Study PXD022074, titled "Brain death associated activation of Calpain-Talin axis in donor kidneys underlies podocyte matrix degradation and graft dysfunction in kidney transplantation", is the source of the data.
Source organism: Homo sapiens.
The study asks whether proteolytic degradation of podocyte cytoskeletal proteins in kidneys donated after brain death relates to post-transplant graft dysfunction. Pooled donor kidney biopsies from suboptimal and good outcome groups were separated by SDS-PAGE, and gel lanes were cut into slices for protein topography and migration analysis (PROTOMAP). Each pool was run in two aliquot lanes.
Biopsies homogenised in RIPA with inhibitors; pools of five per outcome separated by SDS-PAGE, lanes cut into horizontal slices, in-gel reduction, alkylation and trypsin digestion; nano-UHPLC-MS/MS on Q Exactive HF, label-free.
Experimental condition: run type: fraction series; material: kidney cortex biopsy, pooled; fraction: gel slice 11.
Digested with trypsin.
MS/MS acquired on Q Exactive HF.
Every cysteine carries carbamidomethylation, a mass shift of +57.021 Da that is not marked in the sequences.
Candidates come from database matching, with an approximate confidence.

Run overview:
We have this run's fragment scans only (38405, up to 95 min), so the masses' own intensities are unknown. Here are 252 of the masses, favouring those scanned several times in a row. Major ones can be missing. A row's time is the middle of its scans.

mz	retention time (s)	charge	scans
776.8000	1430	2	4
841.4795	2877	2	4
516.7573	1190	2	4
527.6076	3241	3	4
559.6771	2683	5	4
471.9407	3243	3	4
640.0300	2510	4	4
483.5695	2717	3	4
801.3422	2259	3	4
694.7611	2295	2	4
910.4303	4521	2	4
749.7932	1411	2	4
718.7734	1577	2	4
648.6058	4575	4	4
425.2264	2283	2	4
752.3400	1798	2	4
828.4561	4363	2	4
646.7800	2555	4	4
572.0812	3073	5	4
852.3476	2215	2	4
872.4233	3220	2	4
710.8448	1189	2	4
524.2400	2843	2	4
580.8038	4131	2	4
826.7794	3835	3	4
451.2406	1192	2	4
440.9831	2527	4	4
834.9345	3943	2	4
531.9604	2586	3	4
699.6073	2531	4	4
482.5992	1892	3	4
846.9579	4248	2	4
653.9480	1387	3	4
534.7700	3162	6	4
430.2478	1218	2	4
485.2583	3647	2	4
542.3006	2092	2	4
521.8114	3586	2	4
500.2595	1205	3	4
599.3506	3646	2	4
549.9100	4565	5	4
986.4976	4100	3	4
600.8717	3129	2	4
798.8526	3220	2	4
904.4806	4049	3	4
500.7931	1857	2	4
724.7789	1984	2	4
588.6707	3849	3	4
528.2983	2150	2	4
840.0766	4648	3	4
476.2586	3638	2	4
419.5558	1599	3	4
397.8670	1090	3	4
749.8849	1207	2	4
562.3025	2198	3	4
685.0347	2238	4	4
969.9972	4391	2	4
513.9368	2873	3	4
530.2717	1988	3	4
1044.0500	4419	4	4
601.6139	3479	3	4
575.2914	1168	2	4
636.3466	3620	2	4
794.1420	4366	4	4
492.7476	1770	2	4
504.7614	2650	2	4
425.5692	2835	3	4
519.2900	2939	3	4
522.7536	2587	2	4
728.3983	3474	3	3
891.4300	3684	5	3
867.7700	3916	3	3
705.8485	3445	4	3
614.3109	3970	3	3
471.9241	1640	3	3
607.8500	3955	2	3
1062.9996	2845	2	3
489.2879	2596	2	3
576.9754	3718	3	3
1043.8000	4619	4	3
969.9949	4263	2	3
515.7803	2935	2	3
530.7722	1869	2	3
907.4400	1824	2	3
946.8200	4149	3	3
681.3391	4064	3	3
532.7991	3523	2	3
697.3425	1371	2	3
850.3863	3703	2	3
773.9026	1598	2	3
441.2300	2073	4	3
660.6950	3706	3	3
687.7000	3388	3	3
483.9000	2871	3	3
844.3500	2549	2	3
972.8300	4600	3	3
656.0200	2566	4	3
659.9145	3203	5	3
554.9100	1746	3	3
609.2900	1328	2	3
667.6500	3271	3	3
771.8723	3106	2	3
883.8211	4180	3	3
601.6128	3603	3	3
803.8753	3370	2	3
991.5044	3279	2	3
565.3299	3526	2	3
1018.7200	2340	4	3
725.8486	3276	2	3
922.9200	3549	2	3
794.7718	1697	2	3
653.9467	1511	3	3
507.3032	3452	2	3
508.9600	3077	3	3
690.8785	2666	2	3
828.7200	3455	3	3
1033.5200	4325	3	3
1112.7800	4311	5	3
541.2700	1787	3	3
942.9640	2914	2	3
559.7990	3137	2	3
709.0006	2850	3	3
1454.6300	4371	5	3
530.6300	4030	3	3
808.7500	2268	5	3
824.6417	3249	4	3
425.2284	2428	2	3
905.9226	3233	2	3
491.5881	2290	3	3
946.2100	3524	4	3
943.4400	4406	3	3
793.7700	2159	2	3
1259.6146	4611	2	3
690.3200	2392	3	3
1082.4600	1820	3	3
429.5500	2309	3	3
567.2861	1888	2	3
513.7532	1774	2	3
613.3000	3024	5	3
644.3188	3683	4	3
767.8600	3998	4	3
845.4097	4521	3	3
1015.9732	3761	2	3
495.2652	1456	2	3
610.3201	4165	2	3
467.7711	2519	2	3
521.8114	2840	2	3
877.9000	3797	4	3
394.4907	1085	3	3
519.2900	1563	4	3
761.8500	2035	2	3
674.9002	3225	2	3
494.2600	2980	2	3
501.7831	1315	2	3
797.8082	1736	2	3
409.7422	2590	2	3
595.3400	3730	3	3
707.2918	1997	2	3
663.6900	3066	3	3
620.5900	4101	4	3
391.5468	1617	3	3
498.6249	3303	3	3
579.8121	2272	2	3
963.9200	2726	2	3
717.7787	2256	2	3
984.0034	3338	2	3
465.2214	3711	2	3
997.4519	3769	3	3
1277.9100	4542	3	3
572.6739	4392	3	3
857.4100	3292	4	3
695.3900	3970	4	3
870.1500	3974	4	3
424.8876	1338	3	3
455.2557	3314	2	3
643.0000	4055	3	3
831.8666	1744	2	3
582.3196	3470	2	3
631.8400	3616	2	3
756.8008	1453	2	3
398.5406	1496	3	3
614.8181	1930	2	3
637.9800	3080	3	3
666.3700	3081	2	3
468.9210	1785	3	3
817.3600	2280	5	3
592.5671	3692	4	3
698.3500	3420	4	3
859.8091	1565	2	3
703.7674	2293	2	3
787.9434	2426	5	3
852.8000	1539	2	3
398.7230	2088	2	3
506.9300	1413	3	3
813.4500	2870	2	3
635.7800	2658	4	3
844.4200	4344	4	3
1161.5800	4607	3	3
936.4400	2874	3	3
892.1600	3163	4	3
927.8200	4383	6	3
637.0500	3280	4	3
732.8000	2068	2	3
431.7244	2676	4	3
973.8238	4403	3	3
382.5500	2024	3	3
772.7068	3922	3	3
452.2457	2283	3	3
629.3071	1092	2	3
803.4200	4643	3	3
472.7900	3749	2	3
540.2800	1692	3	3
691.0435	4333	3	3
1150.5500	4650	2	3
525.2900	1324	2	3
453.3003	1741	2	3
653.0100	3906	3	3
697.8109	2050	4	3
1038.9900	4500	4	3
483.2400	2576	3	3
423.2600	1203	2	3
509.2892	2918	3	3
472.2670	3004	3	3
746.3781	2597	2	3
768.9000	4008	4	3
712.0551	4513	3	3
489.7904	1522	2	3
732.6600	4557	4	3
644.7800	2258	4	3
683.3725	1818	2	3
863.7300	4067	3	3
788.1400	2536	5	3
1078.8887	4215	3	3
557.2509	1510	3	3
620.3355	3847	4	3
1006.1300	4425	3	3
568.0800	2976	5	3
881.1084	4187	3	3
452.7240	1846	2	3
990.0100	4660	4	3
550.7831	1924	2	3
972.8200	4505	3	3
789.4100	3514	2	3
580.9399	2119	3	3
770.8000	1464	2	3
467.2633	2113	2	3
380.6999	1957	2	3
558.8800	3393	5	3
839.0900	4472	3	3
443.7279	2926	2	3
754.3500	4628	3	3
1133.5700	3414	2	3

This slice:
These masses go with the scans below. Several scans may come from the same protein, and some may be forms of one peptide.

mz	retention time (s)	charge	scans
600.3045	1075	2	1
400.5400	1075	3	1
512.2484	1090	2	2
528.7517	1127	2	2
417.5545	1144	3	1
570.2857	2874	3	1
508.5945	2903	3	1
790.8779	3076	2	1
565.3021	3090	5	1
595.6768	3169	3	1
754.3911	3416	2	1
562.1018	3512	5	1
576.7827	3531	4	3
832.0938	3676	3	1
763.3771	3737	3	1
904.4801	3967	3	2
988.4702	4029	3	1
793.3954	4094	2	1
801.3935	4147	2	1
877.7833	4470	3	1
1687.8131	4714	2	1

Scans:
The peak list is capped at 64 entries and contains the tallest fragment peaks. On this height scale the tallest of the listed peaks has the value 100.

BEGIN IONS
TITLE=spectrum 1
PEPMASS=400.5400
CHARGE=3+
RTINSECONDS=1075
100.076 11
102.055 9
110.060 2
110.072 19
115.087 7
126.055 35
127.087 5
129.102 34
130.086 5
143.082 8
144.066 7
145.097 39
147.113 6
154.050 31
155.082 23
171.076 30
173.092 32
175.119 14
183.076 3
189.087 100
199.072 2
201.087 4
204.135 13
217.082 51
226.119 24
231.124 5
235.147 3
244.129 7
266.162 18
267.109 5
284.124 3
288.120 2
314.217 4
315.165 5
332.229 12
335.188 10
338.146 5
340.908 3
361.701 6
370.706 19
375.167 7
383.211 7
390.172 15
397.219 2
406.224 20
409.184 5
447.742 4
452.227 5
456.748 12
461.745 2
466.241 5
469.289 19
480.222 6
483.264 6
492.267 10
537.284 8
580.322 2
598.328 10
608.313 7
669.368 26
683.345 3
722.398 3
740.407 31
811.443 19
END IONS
Peptide call: SEATAAAEHKGK, probability 99%
Protein: Phosphoenolpyruvate carboxykinase, cytosolic [GTP] (PCK1, P35558)
Fragment matches: 102.055 [imm E]; 110.072 [imm H]; 115.087 [int(AA-CO)]; 129.102 [y1-H2O+]; 130.086 [y1-NH3+]; 143.082 [int(AA)]; 145.097 [int(AT-CO)]; 147.113 [y1+]; 155.082 [int(AT-H2O)]; 173.092 [int(AT)]; 183.076 [int(EA-H2O)]; 189.087 [a2+]; 199.072 [b2-H2O+]; 201.087 [int(EA)]; 204.135 [y2+]; 217.082 [b2+]; 226.119 [int(ATA-H2O)]; 235.147 [y4++]; 244.129 [int(ATA)]; 266.162 [int(HK)]; 267.109 [int(EH)]; 288.120 [b3+]; 314.217 [y3-H2O+]; 315.165 [int(ATAA)]; 332.229 [y3+]; 335.188 [y6++]; 338.146 [int(AEH)]; 361.701 [y7-H2O++]; 370.706 [y7++]; 397.219 [y8-H2O++]; 406.224 [y8++]; 409.184 [int(AAEH)]; 447.742 [y9-H2O++]; 452.227 [int(EHKG)]; 456.748 [y9++]; 466.241 [int(AEHK)]; 469.289 [y4+]; 483.264 [y10-H2O++]; 492.267 [y10++]; 580.322 [y5-H2O+]; 598.328 [y5+]; 669.368 [y6+]; 722.398 [y7-H2O+]; 740.407 [y7+]; 811.443 [y8+]

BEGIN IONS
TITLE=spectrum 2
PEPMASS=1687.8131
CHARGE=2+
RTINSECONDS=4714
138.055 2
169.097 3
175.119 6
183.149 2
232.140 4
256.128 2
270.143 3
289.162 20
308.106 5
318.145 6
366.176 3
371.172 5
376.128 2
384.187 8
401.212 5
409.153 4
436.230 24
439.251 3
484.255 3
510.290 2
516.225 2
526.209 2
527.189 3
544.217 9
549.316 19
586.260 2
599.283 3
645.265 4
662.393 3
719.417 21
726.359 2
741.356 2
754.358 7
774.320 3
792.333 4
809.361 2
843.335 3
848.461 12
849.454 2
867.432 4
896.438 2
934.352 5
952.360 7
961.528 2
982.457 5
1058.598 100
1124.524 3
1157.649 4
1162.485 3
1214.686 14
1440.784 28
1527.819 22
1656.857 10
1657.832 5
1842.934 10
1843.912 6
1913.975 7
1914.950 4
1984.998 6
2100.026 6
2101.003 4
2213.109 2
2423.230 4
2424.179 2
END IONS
Peptide call: FCTPASQCPIIDAAWESPEGVPIEGIIFGGR, probability 99%
Protein: Phosphoenolpyruvate carboxykinase, cytosolic [GTP] (PCK1, P35558)
Fragment matches: 169.097 [int(PA)]; 175.119 [y1+]; 232.140 [y2+]; 256.128 [int(PAS)]; 270.143 [int(TPA)]; 289.162 [y3+]; 308.106 [b2+]; 371.172 [int(CPI)]; 376.128 [int(SQC)]; 384.187 [int(PASQ)]; 409.153 [b3+]; 436.230 [y4+]; 439.251 [int(PIID)]; 484.255 [int(CPII)]; 510.290 [int(PIIDA)]; 544.217 [int(PASQC)]; 549.316 [y5+]; 662.393 [y6+]; 719.417 [y7+]; 774.320 [b7-H2O+]; 792.333 [b7+]; 848.461 [y8+]; 934.352 [b8-H2O+]; 952.360 [b8+]; 1058.598 [y10+]; 1214.686 [y12+]; 1440.784 [y14+]; 1527.819 [y15+]; 1656.857 [y16+]; 1842.934 [y17+]; 1913.975 [y18+]; 1984.998 [y19+]; 2100.026 [y20+]; 2213.109 [y21+]; 2423.230 [y23+]

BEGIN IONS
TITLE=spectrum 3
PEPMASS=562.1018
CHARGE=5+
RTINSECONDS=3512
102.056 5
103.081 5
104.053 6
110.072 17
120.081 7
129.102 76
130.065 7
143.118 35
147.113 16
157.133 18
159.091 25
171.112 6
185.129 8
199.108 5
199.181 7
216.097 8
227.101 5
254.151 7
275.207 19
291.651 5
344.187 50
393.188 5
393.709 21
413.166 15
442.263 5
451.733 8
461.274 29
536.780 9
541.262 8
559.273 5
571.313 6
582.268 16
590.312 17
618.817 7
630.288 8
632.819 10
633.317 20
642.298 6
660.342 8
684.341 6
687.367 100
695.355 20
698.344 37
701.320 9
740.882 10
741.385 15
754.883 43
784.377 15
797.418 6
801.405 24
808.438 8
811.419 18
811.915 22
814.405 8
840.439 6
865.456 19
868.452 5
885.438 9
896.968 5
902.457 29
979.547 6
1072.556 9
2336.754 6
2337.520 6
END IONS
Peptide call: LAKEEGWLAEHMLILGITNPEGEKK, probability 99%
Protein: Phosphoenolpyruvate carboxykinase, cytosolic [GTP] (PCK1, P35558)
Fragment matches: 102.056 [imm E]; 104.053 [imm M]; 110.072 [imm H]; 129.102 [y1-H2O+]; 143.118 [int(LG-CO)]; 147.113 [y1+]; 157.133 [a2+]; 159.091 [imm W]; 171.112 [int(LG)]; 185.129 [b2+]; 199.108 [int(PE-CO)]; 216.097 [int(TN)]; 227.101 [int(PE)]; 275.207 [y2+]; 344.187 [y6++]; 413.166 [int(PEGE)]; 442.263 [b4+]; 451.733 [y8++]; 461.274 [y4+]; 536.780 [y10++]; 541.262 [int(PEGEK)]; 571.313 [b5+]; 590.312 [y5+]; 632.819 [b11++]; 687.367 [y6+]; 698.344 [b12++]; 754.883 [b13++]; 784.377 [y7-NH3+]; 801.405 [y7+]; 811.419 [b14++]; 811.915 [b14++ isotope]; 814.405 [b7+]; 885.438 [y8-NH3+]; 902.457 [y8+]; 1072.556 [y10+]

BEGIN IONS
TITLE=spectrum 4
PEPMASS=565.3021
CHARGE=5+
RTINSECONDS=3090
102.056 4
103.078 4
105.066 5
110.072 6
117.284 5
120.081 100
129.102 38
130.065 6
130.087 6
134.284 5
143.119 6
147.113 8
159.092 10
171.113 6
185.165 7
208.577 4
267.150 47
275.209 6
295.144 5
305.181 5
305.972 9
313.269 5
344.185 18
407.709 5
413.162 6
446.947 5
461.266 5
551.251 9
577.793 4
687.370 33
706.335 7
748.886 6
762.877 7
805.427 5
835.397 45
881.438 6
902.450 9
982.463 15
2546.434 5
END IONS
Compared with scan 3, this peptide measures about 16.00 Da heavier. The peaks in common include that scan's y1+, y2+, y4+, y6+, y6++ and y8+. Shifted by that mass, divided by the ion's charge: that scan's b12++ to 706.335, b13++ to 762.877.
Peptide call: LAKEEGWLAEHM(+15.99)LILGITNPEGEKK, probability 90%
Protein: Phosphoenolpyruvate carboxykinase, cytosolic [GTP] (PCK1, P35558)
Fragment matches: 102.056 [imm E]; 110.072 [imm H]; 129.102 [y1-H2O+]; 130.087 [y1-NH3+]; 147.113 [y1+]; 159.092 [imm W]; 275.209 [y2+]; 344.185 [y6++]; 407.709 [b7++]; 413.162 [int(PEGE)]; 461.266 [y4+]; 687.370 [y6+]; 706.335 [b12++]; 762.877 [b13++]; 902.450 [y8+]

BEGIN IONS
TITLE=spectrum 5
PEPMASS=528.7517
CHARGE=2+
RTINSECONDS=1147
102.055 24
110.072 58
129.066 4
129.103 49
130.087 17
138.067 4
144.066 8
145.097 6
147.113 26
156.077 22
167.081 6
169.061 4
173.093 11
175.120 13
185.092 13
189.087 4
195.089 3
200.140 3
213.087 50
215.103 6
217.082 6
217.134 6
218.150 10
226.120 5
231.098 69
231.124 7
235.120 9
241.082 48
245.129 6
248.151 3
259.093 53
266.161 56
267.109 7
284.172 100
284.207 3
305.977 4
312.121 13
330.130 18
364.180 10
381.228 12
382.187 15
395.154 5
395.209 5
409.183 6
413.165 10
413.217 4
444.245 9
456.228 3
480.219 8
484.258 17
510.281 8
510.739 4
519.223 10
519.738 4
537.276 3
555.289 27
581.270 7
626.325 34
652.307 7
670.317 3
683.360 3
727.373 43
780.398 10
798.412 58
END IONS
Peptide call: (+42.01)-SEATAAAEHK, probability 85%
Protein: Phosphoenolpyruvate carboxykinase, cytosolic [GTP] (PCK1, P35558)
Fragment matches: 102.055 [a1+]; 110.072 [imm H]; 129.103 [y1-H2O+]; 130.087 [y1-NH3+]; 145.097 [int(AT-CO)]; 147.113 [y1+]; 173.093 [int(AT)]; 231.098 [a2+]; 241.082 [b2-H2O+]; 259.093 [b2+]; 266.161 [y2-H2O+]; 267.109 [int(EH)]; 284.172 [y2+]; 312.121 [b3-H2O+]; 330.130 [b3+]; 409.183 [int(AAEH)]; 413.165 [b4-H2O+]; 413.217 [y3+]; 537.276 [y5-H2O+]; 555.289 [y5+]; 626.325 [y6+]; 727.373 [y7+]; 780.398 [y8-H2O+]; 798.412 [y8+]

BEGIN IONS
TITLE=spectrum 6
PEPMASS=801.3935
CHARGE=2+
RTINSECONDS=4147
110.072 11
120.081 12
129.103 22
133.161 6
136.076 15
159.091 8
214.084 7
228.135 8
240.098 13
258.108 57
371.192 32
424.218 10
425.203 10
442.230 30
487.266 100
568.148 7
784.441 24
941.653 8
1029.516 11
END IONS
Peptide call: (+42.01)-TNLAMMNPSLPGWK, probability 40%
Protein: Phosphoenolpyruvate carboxykinase, cytosolic [GTP] (PCK1, P35558), if the peptide is right
Fragment matches: 129.103 [y1-H2O+]; 159.091 [imm W]; 228.135 [int(NL)]; 240.098 [b2-H2O+]; 258.108 [b2+]; 371.192 [b3+]; 424.218 [b4-H2O+]; 425.203 [b4-NH3+]; 442.230 [b4+]; 487.266 [y4+]; 784.441 [y7+]; 1029.516 [y9+]

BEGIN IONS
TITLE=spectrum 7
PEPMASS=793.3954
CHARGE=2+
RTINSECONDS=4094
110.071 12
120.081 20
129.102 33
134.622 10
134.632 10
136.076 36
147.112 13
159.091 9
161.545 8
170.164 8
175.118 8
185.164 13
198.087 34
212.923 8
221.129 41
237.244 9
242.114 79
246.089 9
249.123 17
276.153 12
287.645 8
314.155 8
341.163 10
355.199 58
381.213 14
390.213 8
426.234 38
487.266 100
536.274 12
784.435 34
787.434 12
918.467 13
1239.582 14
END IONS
Peptide call: (+26.02)-TNLAMMNPSLPGWK, probability 90%
Protein: Phosphoenolpyruvate carboxykinase, cytosolic [GTP] (PCK1, P35558)
Fragment matches: 129.102 [y1-H2O+]; 147.112 [y1+]; 159.091 [imm W]; 242.114 [b2+]; 246.089 [int(MN)]; 341.163 [int(PGW)]; 355.199 [b3+]; 390.213 [y3+]; 426.234 [b4+]; 487.266 [y4+]; 784.435 [y7+]

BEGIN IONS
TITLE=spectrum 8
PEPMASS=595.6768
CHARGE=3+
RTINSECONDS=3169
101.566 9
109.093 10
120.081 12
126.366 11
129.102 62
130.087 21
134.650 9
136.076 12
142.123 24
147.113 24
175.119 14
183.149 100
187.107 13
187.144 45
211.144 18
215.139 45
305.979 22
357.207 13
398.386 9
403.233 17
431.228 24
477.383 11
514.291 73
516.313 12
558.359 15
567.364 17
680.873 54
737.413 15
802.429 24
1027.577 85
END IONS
Peptide call: LTPIGYIPKEDALNLK, probability 90%
Protein: Phosphoenolpyruvate carboxykinase, cytosolic [GTP] (PCK1, P35558)
Fragment matches: 129.102 [y1-H2O+]; 130.087 [y1-NH3+]; 136.076 [imm Y]; 147.113 [y1+]; 183.149 [int(PI-CO)]; 187.144 [a2+]; 211.144 [int(PI)]; 215.139 [b2+]; 431.228 [int(PIGY)]; 514.291 [y9++]; 558.359 [y5+]; 680.873 [y12++]; 737.413 [y13++]; 802.429 [y7+]; 1027.577 [y9+]

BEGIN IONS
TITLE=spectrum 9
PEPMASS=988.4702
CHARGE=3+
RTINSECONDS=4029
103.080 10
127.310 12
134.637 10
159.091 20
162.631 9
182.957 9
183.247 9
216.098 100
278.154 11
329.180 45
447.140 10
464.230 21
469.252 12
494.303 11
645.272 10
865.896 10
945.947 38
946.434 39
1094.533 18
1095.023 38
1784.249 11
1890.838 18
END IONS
Peptide call: TNLAMMNPSLPGWKVECVGDDIAWMK, probability 60%
Protein: Phosphoenolpyruvate carboxykinase, cytosolic [GTP] (PCK1, P35558), if the peptide is right
Fragment matches: 159.091 [imm W]; 216.098 [b2+]; 278.154 [y2+]; 329.180 [b3+]; 464.230 [y3+]; 469.252 [int(PGWK)]; 645.272 [b6-NH3+]; 945.947 [y16++]; 1094.533 [y19++]

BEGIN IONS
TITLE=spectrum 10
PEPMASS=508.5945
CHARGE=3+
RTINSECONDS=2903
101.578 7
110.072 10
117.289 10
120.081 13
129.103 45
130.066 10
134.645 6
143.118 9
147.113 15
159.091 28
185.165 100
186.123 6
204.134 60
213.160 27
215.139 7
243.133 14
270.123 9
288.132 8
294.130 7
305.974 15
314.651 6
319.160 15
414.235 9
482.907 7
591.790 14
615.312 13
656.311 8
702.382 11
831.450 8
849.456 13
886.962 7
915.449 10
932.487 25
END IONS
Peptide call: VLEWM(+15.99)FNRIDGK, probability 99%
Protein: Phosphoenolpyruvate carboxykinase, cytosolic [GTP] (PCK1, P35558)
Fragment matches: 120.081 [imm F]; 129.103 [y1-H2O+]; 147.113 [y1+]; 159.091 [imm W]; 185.165 [a2+]; 186.123 [y2-H2O+]; 204.134 [y2+]; 213.160 [b2+]; 215.139 [int(LE-CO)]; 243.133 [int(LE)]; 319.160 [y3+]; 414.235 [y4-H2O+]; 591.790 [y9++]; 656.311 [y10++]; 702.382 [y6+]; 831.450 [y7-H2O+]; 849.456 [y7+]

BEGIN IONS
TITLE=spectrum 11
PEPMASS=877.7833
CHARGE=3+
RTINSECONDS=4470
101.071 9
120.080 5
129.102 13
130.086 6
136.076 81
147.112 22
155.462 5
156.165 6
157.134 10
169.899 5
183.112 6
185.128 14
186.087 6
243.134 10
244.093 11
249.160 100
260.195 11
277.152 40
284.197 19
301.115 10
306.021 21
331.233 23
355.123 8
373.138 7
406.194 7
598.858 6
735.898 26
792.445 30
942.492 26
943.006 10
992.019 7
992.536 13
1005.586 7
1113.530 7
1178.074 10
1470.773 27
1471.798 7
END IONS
Peptide call: YLEDQVNADLPCEIEREILALK, probability 90%
Protein: Phosphoenolpyruvate carboxykinase, cytosolic [GTP] (PCK1, P35558)
Fragment matches: 101.071 [imm Q]; 129.102 [y1-H2O+]; 130.086 [y1-NH3+]; 136.076 [imm Y]; 147.112 [y1+]; 157.134 [int(LA-CO)]; 185.128 [int(LA)]; 186.087 [int(NA)]; 243.134 [int(LE)]; 244.093 [int(DQ)]; 249.160 [a2+]; 260.195 [y2+]; 277.152 [b2+]; 301.115 [int(NAD)]; 331.233 [y3+]; 406.194 [b3+]; 735.898 [y12++]; 792.445 [y13++]; 942.492 [y16++]; 992.019 [y17++]; 1178.074 [y20++]; 1470.773 [y12+]

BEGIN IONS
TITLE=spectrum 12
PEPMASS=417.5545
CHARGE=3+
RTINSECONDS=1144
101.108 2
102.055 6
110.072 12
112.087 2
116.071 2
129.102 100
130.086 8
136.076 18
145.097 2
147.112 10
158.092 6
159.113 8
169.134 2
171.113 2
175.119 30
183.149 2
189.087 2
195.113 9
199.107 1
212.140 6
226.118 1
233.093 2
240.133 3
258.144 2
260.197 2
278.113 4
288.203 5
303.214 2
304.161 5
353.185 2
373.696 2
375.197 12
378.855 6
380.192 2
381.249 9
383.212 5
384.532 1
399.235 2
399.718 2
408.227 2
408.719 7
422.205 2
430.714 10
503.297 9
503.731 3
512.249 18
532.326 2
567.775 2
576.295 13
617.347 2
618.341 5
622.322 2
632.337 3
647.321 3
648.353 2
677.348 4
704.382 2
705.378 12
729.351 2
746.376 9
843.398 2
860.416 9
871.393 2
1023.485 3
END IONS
Peptide call: VKYNNEKAER, probability 99%
Protein: Interferon-induced, double-stranded RNA-activated protein kinase (EIF2AK2, P19525)
Fragment matches: 101.108 [imm K]; 102.055 [imm E]; 112.087 [imm R-NH3]; 136.076 [imm Y]; 158.092 [y1-NH3+]; 175.119 [y1+]; 304.161 [y2+]; 373.696 [y6++]; 375.197 [y3+]; 384.532 [y9+++]; 422.205 [y7-NH3++]; 430.714 [y7++]; 503.297 [y4+]; 503.731 [y8-NH3++]; 512.249 [y8++]; 567.775 [y9-NH3++]; 576.295 [y9++]; 632.337 [y5+]; 729.351 [y6-NH3+]; 746.376 [y6+]; 843.398 [y7-NH3+]; 860.416 [y7+]; 1023.485 [y8+]

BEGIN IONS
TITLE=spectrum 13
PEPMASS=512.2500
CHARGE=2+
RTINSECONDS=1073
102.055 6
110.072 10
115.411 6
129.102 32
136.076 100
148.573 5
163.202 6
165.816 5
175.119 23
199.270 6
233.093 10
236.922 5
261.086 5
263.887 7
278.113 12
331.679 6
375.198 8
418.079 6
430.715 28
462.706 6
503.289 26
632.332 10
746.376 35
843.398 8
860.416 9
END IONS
Against scan 12, this peptide measures about 227.16 Da lighter. The peaks in common include that scan's y1+, y3+, y4+, y5+, y6+, y7+ and y7++.
Peptide call: YNNEKAER, probability 90%
Protein: Interferon-induced, double-stranded RNA-activated protein kinase (EIF2AK2, P19525)
Fragment matches: 102.055 [imm E]; 136.076 [imm Y]; 175.119 [y1+]; 261.086 [b2-NH3+]; 278.113 [b2+]; 375.198 [y3+]; 430.715 [y7++]; 503.289 [y4+]; 632.332 [y5+]; 746.376 [y6+]; 843.398 [y7-NH3+]; 860.416 [y7+]

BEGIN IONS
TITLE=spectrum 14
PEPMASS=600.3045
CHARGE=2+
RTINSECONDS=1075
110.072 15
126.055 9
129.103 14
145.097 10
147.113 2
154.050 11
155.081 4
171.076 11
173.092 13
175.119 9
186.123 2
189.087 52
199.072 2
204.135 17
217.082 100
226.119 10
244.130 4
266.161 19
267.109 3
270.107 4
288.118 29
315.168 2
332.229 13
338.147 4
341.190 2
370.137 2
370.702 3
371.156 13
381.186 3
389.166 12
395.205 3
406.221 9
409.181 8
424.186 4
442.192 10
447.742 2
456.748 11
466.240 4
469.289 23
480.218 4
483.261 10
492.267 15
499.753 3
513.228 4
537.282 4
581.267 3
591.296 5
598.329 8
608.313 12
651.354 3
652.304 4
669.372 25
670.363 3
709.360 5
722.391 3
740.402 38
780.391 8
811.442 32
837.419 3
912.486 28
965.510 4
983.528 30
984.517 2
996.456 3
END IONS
The same neutral mass as scan 1, at another charge and at about the same time. Shared peaks include that scan's y5+, y6+, y7+, y7++, y8+, y8++, y9++ and y10++.
Peptide call: SEATAAAEHKGK, probability 99%
Protein: Phosphoenolpyruvate carboxykinase, cytosolic [GTP] (PCK1, P35558)
Fragment matches: 110.072 [imm H]; 129.103 [y1-H2O+]; 145.097 [int(AT-CO)]; 147.113 [y1+]; 155.081 [int(AT-H2O)]; 173.092 [int(AT)]; 186.123 [y2-H2O+]; 189.087 [a2+]; 199.072 [b2-H2O+]; 204.135 [y2+]; 217.082 [b2+]; 226.119 [int(ATA-H2O)]; 244.130 [int(ATA)]; 266.161 [int(HK)]; 267.109 [int(EH)]; 270.107 [b3-H2O+]; 288.118 [b3+]; 315.168 [int(ATAA)]; 332.229 [y3+]; 338.147 [int(AEH)]; 370.702 [y7++]; 371.156 [b4-H2O+]; 389.166 [b4+]; 395.205 [int(EHK)]; 406.221 [y8++]; 409.181 [int(AAEH)]; 442.192 [b5-H2O+]; 447.742 [y9-H2O++]; 456.748 [y9++]; 466.240 [int(AEHK)]; 469.289 [y4+]; 483.261 [y10-H2O++]; 492.267 [y10++]; 513.228 [b6-H2O+]; 591.296 [precursor-H2O++]; 598.329 [y5+]; 651.354 [y6-H2O+]; 669.372 [y6+]; 722.391 [y7-H2O+]; 740.402 [y7+]; 811.442 [y8+]; 912.486 [y9+]; 965.510 [y10-H2O+]; 983.528 [y10+]

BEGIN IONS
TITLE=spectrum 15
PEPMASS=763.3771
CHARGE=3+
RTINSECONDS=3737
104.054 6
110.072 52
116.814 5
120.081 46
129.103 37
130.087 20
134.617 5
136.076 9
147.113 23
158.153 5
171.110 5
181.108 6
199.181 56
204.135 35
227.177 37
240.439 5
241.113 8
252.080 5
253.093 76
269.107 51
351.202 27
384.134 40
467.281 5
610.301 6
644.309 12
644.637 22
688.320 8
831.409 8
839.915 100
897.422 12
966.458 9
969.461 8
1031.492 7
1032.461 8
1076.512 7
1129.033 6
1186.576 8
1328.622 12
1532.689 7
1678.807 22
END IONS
Peptide call: IIMHDPFAMRPFFGYNFGK, probability 90%
Protein: Phosphoenolpyruvate carboxykinase, cytosolic [GTP] (PCK1, P35558)
Fragment matches: 104.054 [imm M]; 110.072 [imm H]; 120.081 [imm F]; 129.103 [y1-H2O+]; 130.087 [y1-NH3+]; 136.076 [imm Y]; 147.113 [y1+]; 199.181 [a2+]; 204.135 [y2+]; 227.177 [b2+]; 241.113 [int(MH-CO)]; 253.093 [int(HD)]; 269.107 [int(MH)]; 351.202 [y3+]; 384.134 [int(MHD)]; 610.301 [b5+]; 644.309 [y16+++]; 831.409 [y14-NH3++]; 839.915 [y14++]; 897.422 [y15++]; 969.461 [b16++]; 1031.492 [y17++]; 1076.512 [y9+]; 1678.807 [y14+]

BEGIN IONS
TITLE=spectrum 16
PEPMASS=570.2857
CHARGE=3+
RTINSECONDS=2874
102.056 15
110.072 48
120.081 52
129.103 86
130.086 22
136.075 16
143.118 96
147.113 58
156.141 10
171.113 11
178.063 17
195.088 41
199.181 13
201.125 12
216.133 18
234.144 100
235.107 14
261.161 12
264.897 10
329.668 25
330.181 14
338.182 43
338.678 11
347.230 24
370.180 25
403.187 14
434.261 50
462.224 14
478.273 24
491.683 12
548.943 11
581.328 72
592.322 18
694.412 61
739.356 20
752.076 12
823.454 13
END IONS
Peptide call: GLGHINM(+15.99)M(+15.99)ELFSISK, probability 99%
Protein: Phosphoenolpyruvate carboxykinase, cytosolic [GTP] (PCK1, P35558)
Fragment matches: 102.056 [imm E]; 110.072 [imm H]; 120.081 [imm F]; 129.103 [y1-H2O+]; 130.086 [y1-NH3+]; 143.118 [a2+]; 147.113 [y1+]; 171.113 [b2+]; 195.088 [int(GH)]; 201.125 [int(SI)]; 216.133 [y2-H2O+]; 234.144 [y2+]; 235.107 [int(FS)]; 261.161 [int(LF)]; 347.230 [y3+]; 370.180 [b7++]; 434.261 [y4+]; 478.273 [b5+]; 581.328 [y5+]; 592.322 [b6+]; 694.412 [y6+]; 739.356 [b7+]; 823.454 [y7+]

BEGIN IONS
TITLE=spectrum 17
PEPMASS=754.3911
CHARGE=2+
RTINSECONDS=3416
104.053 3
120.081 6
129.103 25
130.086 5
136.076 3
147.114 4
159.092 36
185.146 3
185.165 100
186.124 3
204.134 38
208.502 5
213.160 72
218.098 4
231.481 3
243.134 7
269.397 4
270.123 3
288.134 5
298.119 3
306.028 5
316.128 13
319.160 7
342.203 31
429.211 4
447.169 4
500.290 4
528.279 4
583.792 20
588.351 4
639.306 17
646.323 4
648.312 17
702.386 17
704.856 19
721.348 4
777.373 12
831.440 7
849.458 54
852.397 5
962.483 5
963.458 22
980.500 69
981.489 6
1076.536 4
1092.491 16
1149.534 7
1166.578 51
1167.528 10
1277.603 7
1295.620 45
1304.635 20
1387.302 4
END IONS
Against scan 10, this peptide measures about 15.99 Da lighter. Shared peaks include that scan's b2+, y1+, y2+, y3+, y6+ and y7+. Moved by the same mass, divided by the ion's charge: scan 10's y9++ to 583.792, y10++ to 648.312.
Peptide call: VLEWMFNRIDGK, probability 99%
Protein: Phosphoenolpyruvate carboxykinase, cytosolic [GTP] (PCK1, P35558)
Fragment matches: 104.053 [imm M]; 120.081 [imm F]; 129.103 [y1-H2O+]; 130.086 [y1-NH3+]; 147.114 [y1+]; 159.092 [imm W]; 185.165 [a2+]; 186.124 [y2-H2O+]; 204.134 [y2+]; 213.160 [b2+]; 243.134 [int(LE)]; 288.134 [int(EW-CO)]; 298.119 [int(EW-H2O)]; 316.128 [int(EW)]; 319.160 [y3+]; 342.203 [b3+]; 429.211 [int(LEW)]; 447.169 [int(EWM)]; 500.290 [a4+]; 528.279 [b4+]; 583.792 [y9++]; 588.351 [y5+]; 639.306 [y10-H2O++]; 648.312 [y10++]; 702.386 [y6+]; 704.856 [y11++]; 831.440 [y7-H2O+]; 849.458 [y7+]; 962.483 [y8-H2O+]; 980.500 [y8+]; 1076.536 [b8+]; 1166.578 [y9+]; 1277.603 [y10-H2O+]; 1295.620 [y10+]; 1304.635 [b10+]

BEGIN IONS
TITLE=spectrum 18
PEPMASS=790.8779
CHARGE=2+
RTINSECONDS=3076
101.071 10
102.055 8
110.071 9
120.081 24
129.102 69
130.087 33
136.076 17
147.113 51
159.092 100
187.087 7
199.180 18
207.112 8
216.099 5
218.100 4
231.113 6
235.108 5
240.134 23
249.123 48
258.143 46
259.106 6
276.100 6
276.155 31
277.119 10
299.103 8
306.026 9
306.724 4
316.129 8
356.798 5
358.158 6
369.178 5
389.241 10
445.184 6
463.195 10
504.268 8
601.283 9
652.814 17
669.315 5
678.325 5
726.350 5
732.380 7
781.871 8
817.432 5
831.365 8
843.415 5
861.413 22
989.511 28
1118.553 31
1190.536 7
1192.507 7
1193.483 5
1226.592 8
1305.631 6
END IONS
Peptide call: EFWEKEVEDIEK, probability 99%
Protein: Phosphoenolpyruvate carboxykinase, cytosolic [GTP] (PCK1, P35558)
Fragment matches: 102.055 [a1+]; 120.081 [imm F]; 129.102 [y1-H2O+]; 130.087 [y1-NH3+]; 147.113 [y1+]; 159.092 [imm W]; 249.123 [a2+]; 258.143 [y2-H2O+]; 259.106 [b2-H2O+]; 276.155 [y2+]; 277.119 [b2+]; 316.129 [int(WE)]; 358.158 [int(EVE)]; 389.241 [y3+]; 445.184 [b3-H2O+]; 463.195 [b3+]; 504.268 [y4+]; 652.814 [y10++]; 726.350 [y11++]; 732.380 [y6+]; 781.871 [precursor-H2O++]; 831.365 [b6-H2O+]; 843.415 [y7-H2O+]; 861.413 [y7+]; 989.511 [y8+]; 1118.553 [y9+]; 1192.507 [b9+]

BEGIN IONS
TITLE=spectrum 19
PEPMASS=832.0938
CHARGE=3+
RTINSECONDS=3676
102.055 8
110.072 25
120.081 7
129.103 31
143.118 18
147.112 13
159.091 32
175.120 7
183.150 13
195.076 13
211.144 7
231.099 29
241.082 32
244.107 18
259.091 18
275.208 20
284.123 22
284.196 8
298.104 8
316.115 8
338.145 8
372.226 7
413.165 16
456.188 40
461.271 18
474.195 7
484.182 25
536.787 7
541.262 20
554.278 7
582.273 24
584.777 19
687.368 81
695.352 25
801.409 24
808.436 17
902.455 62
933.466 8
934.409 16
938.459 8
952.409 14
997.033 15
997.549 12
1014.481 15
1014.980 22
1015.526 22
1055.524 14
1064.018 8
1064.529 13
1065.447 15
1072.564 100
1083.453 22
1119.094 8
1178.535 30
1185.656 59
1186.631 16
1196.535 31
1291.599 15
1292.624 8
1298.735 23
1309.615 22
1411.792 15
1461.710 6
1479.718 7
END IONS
Relative to scan 3, the neutral mass is about 312.21 Da lighter. The peaks in common include scan 3's y1+, y2+, y4+, y6+, y7+, y8+, y10+ and y10++.
Peptide call: EEGWLAEHMLILGITNPEGEKK, probability 99%
Protein: Phosphoenolpyruvate carboxykinase, cytosolic [GTP] (PCK1, P35558)
Fragment matches: 102.055 [a1+]; 110.072 [imm H]; 129.103 [y1-H2O+]; 147.112 [y1+]; 159.091 [imm W]; 231.099 [a2+]; 241.082 [b2-H2O+]; 244.107 [int(GW)]; 259.091 [b2+]; 275.208 [y2+]; 284.123 [int(PEG)]; 284.196 [int(ILG)]; 298.104 [b3-H2O+]; 316.115 [b3+]; 338.145 [int(AEH)]; 413.165 [int(PEGE)]; 461.271 [y4+]; 484.182 [b4-H2O+]; 536.787 [y10++]; 541.262 [int(PEGEK)]; 687.368 [y6+]; 801.409 [y7+]; 902.455 [y8+]; 934.409 [b8-H2O+]; 952.409 [b8+]; 997.033 [y18++]; 997.549 [y9-H2O+]; 1015.526 [y9+]; 1055.524 [y10-NH3+]; 1065.447 [b9-H2O+]; 1072.564 [y10+]; 1083.453 [b9+]; 1178.535 [b10-H2O+]; 1185.656 [y11+]; 1196.535 [b10+]; 1291.599 [b11-H2O+]; 1298.735 [y12+]; 1309.615 [b11+]; 1411.792 [y13+]; 1461.710 [b13-H2O+]; 1479.718 [b13+]

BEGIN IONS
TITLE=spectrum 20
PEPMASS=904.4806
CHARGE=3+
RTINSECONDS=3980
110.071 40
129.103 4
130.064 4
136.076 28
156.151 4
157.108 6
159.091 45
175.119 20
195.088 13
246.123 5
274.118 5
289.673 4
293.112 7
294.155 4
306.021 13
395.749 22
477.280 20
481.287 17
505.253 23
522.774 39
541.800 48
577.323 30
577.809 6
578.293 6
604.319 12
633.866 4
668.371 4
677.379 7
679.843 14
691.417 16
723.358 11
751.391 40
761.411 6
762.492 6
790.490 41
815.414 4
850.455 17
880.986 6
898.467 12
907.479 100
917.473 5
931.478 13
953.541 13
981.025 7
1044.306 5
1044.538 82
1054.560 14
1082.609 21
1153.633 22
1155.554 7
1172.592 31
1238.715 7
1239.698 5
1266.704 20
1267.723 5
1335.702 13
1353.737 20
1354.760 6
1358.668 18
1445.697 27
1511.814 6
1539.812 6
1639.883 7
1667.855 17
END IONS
Peptide call: RPAGVPLVYEALSWQHGVFVGAAMR, probability 99%
Protein: Phosphoenolpyruvate carboxykinase, cytosolic [GTP] (PCK1, P35558)
Fragment matches: 110.071 [imm H]; 136.076 [imm Y]; 157.108 [y1-H2O+]; 159.091 [imm W]; 175.119 [y1+]; 195.088 [int(HG)]; 246.123 [int(SW-CO)]; 274.118 [int(SW)]; 289.673 [b6++]; 293.112 [int(YE)]; 294.155 [y6-NH3++]; 395.749 [b8++]; 477.280 [b9++]; 481.287 [b5+]; 505.253 [y5+]; 522.774 [y10++]; 541.800 [b10++]; 577.323 [b11++]; 578.293 [y11-NH3++]; 604.319 [y6+]; 633.866 [b12++]; 668.371 [b13-H2O++]; 677.379 [b13++]; 679.843 [y12++]; 691.417 [b7+]; 723.358 [y13++]; 751.391 [y7+]; 761.411 [b14-H2O++]; 762.492 [a8+]; 790.490 [b8+]; 815.414 [y15++]; 850.455 [y8+]; 898.467 [precursor-H2O+++]; 907.479 [y9+]; 931.478 [b17++]; 953.541 [b9+]; 981.025 [b18++]; 1044.538 [y10+]; 1054.560 [b19++]; 1082.609 [b10+]; 1153.633 [b11+]; 1155.554 [y11-NH3+]; 1172.592 [y11+]; 1238.715 [a12+]; 1266.704 [b12+]; 1353.737 [b13+]; 1358.668 [y12+]; 1445.697 [y13+]; 1539.812 [b14+]

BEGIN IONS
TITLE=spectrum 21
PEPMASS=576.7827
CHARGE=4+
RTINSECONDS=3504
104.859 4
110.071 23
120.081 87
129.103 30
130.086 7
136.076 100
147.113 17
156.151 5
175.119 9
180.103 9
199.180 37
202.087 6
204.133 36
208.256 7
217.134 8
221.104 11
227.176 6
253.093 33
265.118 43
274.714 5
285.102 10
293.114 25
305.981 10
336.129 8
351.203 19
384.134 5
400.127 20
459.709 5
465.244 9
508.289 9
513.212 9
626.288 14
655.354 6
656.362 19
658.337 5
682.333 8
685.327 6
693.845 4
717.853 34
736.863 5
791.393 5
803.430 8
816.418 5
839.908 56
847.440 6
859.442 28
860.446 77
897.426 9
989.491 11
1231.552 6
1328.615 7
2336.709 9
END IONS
Compared with scan 15, this peptide measures about 15.99 Da heavier. Shared peaks include scan 15's b2+, y1+, y2+, y3+, y14++ and y15++. Shifted by that mass: that scan's b5+ to 626.288.
Peptide call: IIM(+15.99)HDPFAMRPFFGYNFGK, probability 99%
Protein: Phosphoenolpyruvate carboxykinase, cytosolic [GTP] (PCK1, P35558)
Fragment matches: 110.071 [imm H]; 120.081 [imm F]; 129.103 [y1-H2O+]; 130.086 [y1-NH3+]; 136.076 [imm Y]; 147.113 [y1+]; 199.180 [a2+]; 204.133 [y2+]; 227.176 [b2+]; 253.093 [int(HD)]; 285.102 [int(M(+15.99)H)]; 351.203 [y3+]; 400.127 [int(M(+15.99)HD)]; 465.244 [y4+]; 513.212 [int(IM(+15.99)HD)]; 626.288 [b5+]; 682.333 [y11++]; 685.327 [y6+]; 717.853 [y12++]; 736.863 [b12++]; 791.393 [y13++]; 839.908 [y14++]; 897.426 [y15++]

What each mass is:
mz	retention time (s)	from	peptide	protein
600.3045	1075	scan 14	SEATAAAEHKGK	PCK1
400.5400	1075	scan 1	SEATAAAEHKGK	PCK1
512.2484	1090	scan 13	YNNEKAER	EIF2AK2
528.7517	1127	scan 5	(+42.01)-SEATAAAEHK	PCK1
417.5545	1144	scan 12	VKYNNEKAER	EIF2AK2
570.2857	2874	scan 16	GLGHINM(+15.99)M(+15.99)ELFSISK	PCK1
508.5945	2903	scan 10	VLEWM(+15.99)FNRIDGK	PCK1
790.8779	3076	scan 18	EFWEKEVEDIEK	PCK1
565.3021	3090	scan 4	LAKEEGWLAEHM(+15.99)LILGITNPEGEKK	PCK1
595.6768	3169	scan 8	LTPIGYIPKEDALNLK	PCK1
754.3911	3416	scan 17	VLEWMFNRIDGK	PCK1
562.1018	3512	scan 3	LAKEEGWLAEHMLILGITNPEGEKK	PCK1
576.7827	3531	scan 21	IIM(+15.99)HDPFAMRPFFGYNFGK	PCK1
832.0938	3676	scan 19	EEGWLAEHMLILGITNPEGEKK	PCK1
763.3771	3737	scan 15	IIMHDPFAMRPFFGYNFGK	PCK1
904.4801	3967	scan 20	RPAGVPLVYEALSWQHGVFVGAAMR	PCK1
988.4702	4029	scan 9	TNLAMMNPSLPGWKVECVGDDIAWMK (uncertain)	PCK1, if the peptide is right
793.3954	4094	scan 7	(+26.02)-TNLAMMNPSLPGWK	PCK1
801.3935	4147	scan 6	(+42.01)-TNLAMMNPSLPGWK (only a guess)	PCK1, if the peptide is right
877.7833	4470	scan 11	YLEDQVNADLPCEIEREILALK	PCK1
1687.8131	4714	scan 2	FCTPASQCPIIDAAWESPEGVPIEGIIFGGR	PCK1

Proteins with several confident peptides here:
- Scans 1, 2, 3, 4, 5, 7, 8, 10, 11, 14, 15, 16, 17, 18, 19, 20 and 21: 13 peptides of Phosphoenolpyruvate carboxykinase, cytosolic [GTP] (PCK1, P35558). These scans cover residues 254-278, 291-304, 406-492, 536-547 and 552-616 of its 622 residues. Scans 6 and 9 may belong here too.
- Scans 12 and 13: 2 peptides of Interferon-induced, double-stranded RNA-activated protein kinase (EIF2AK2, P19525). These scans cover residues 298-307 of its 551 residues.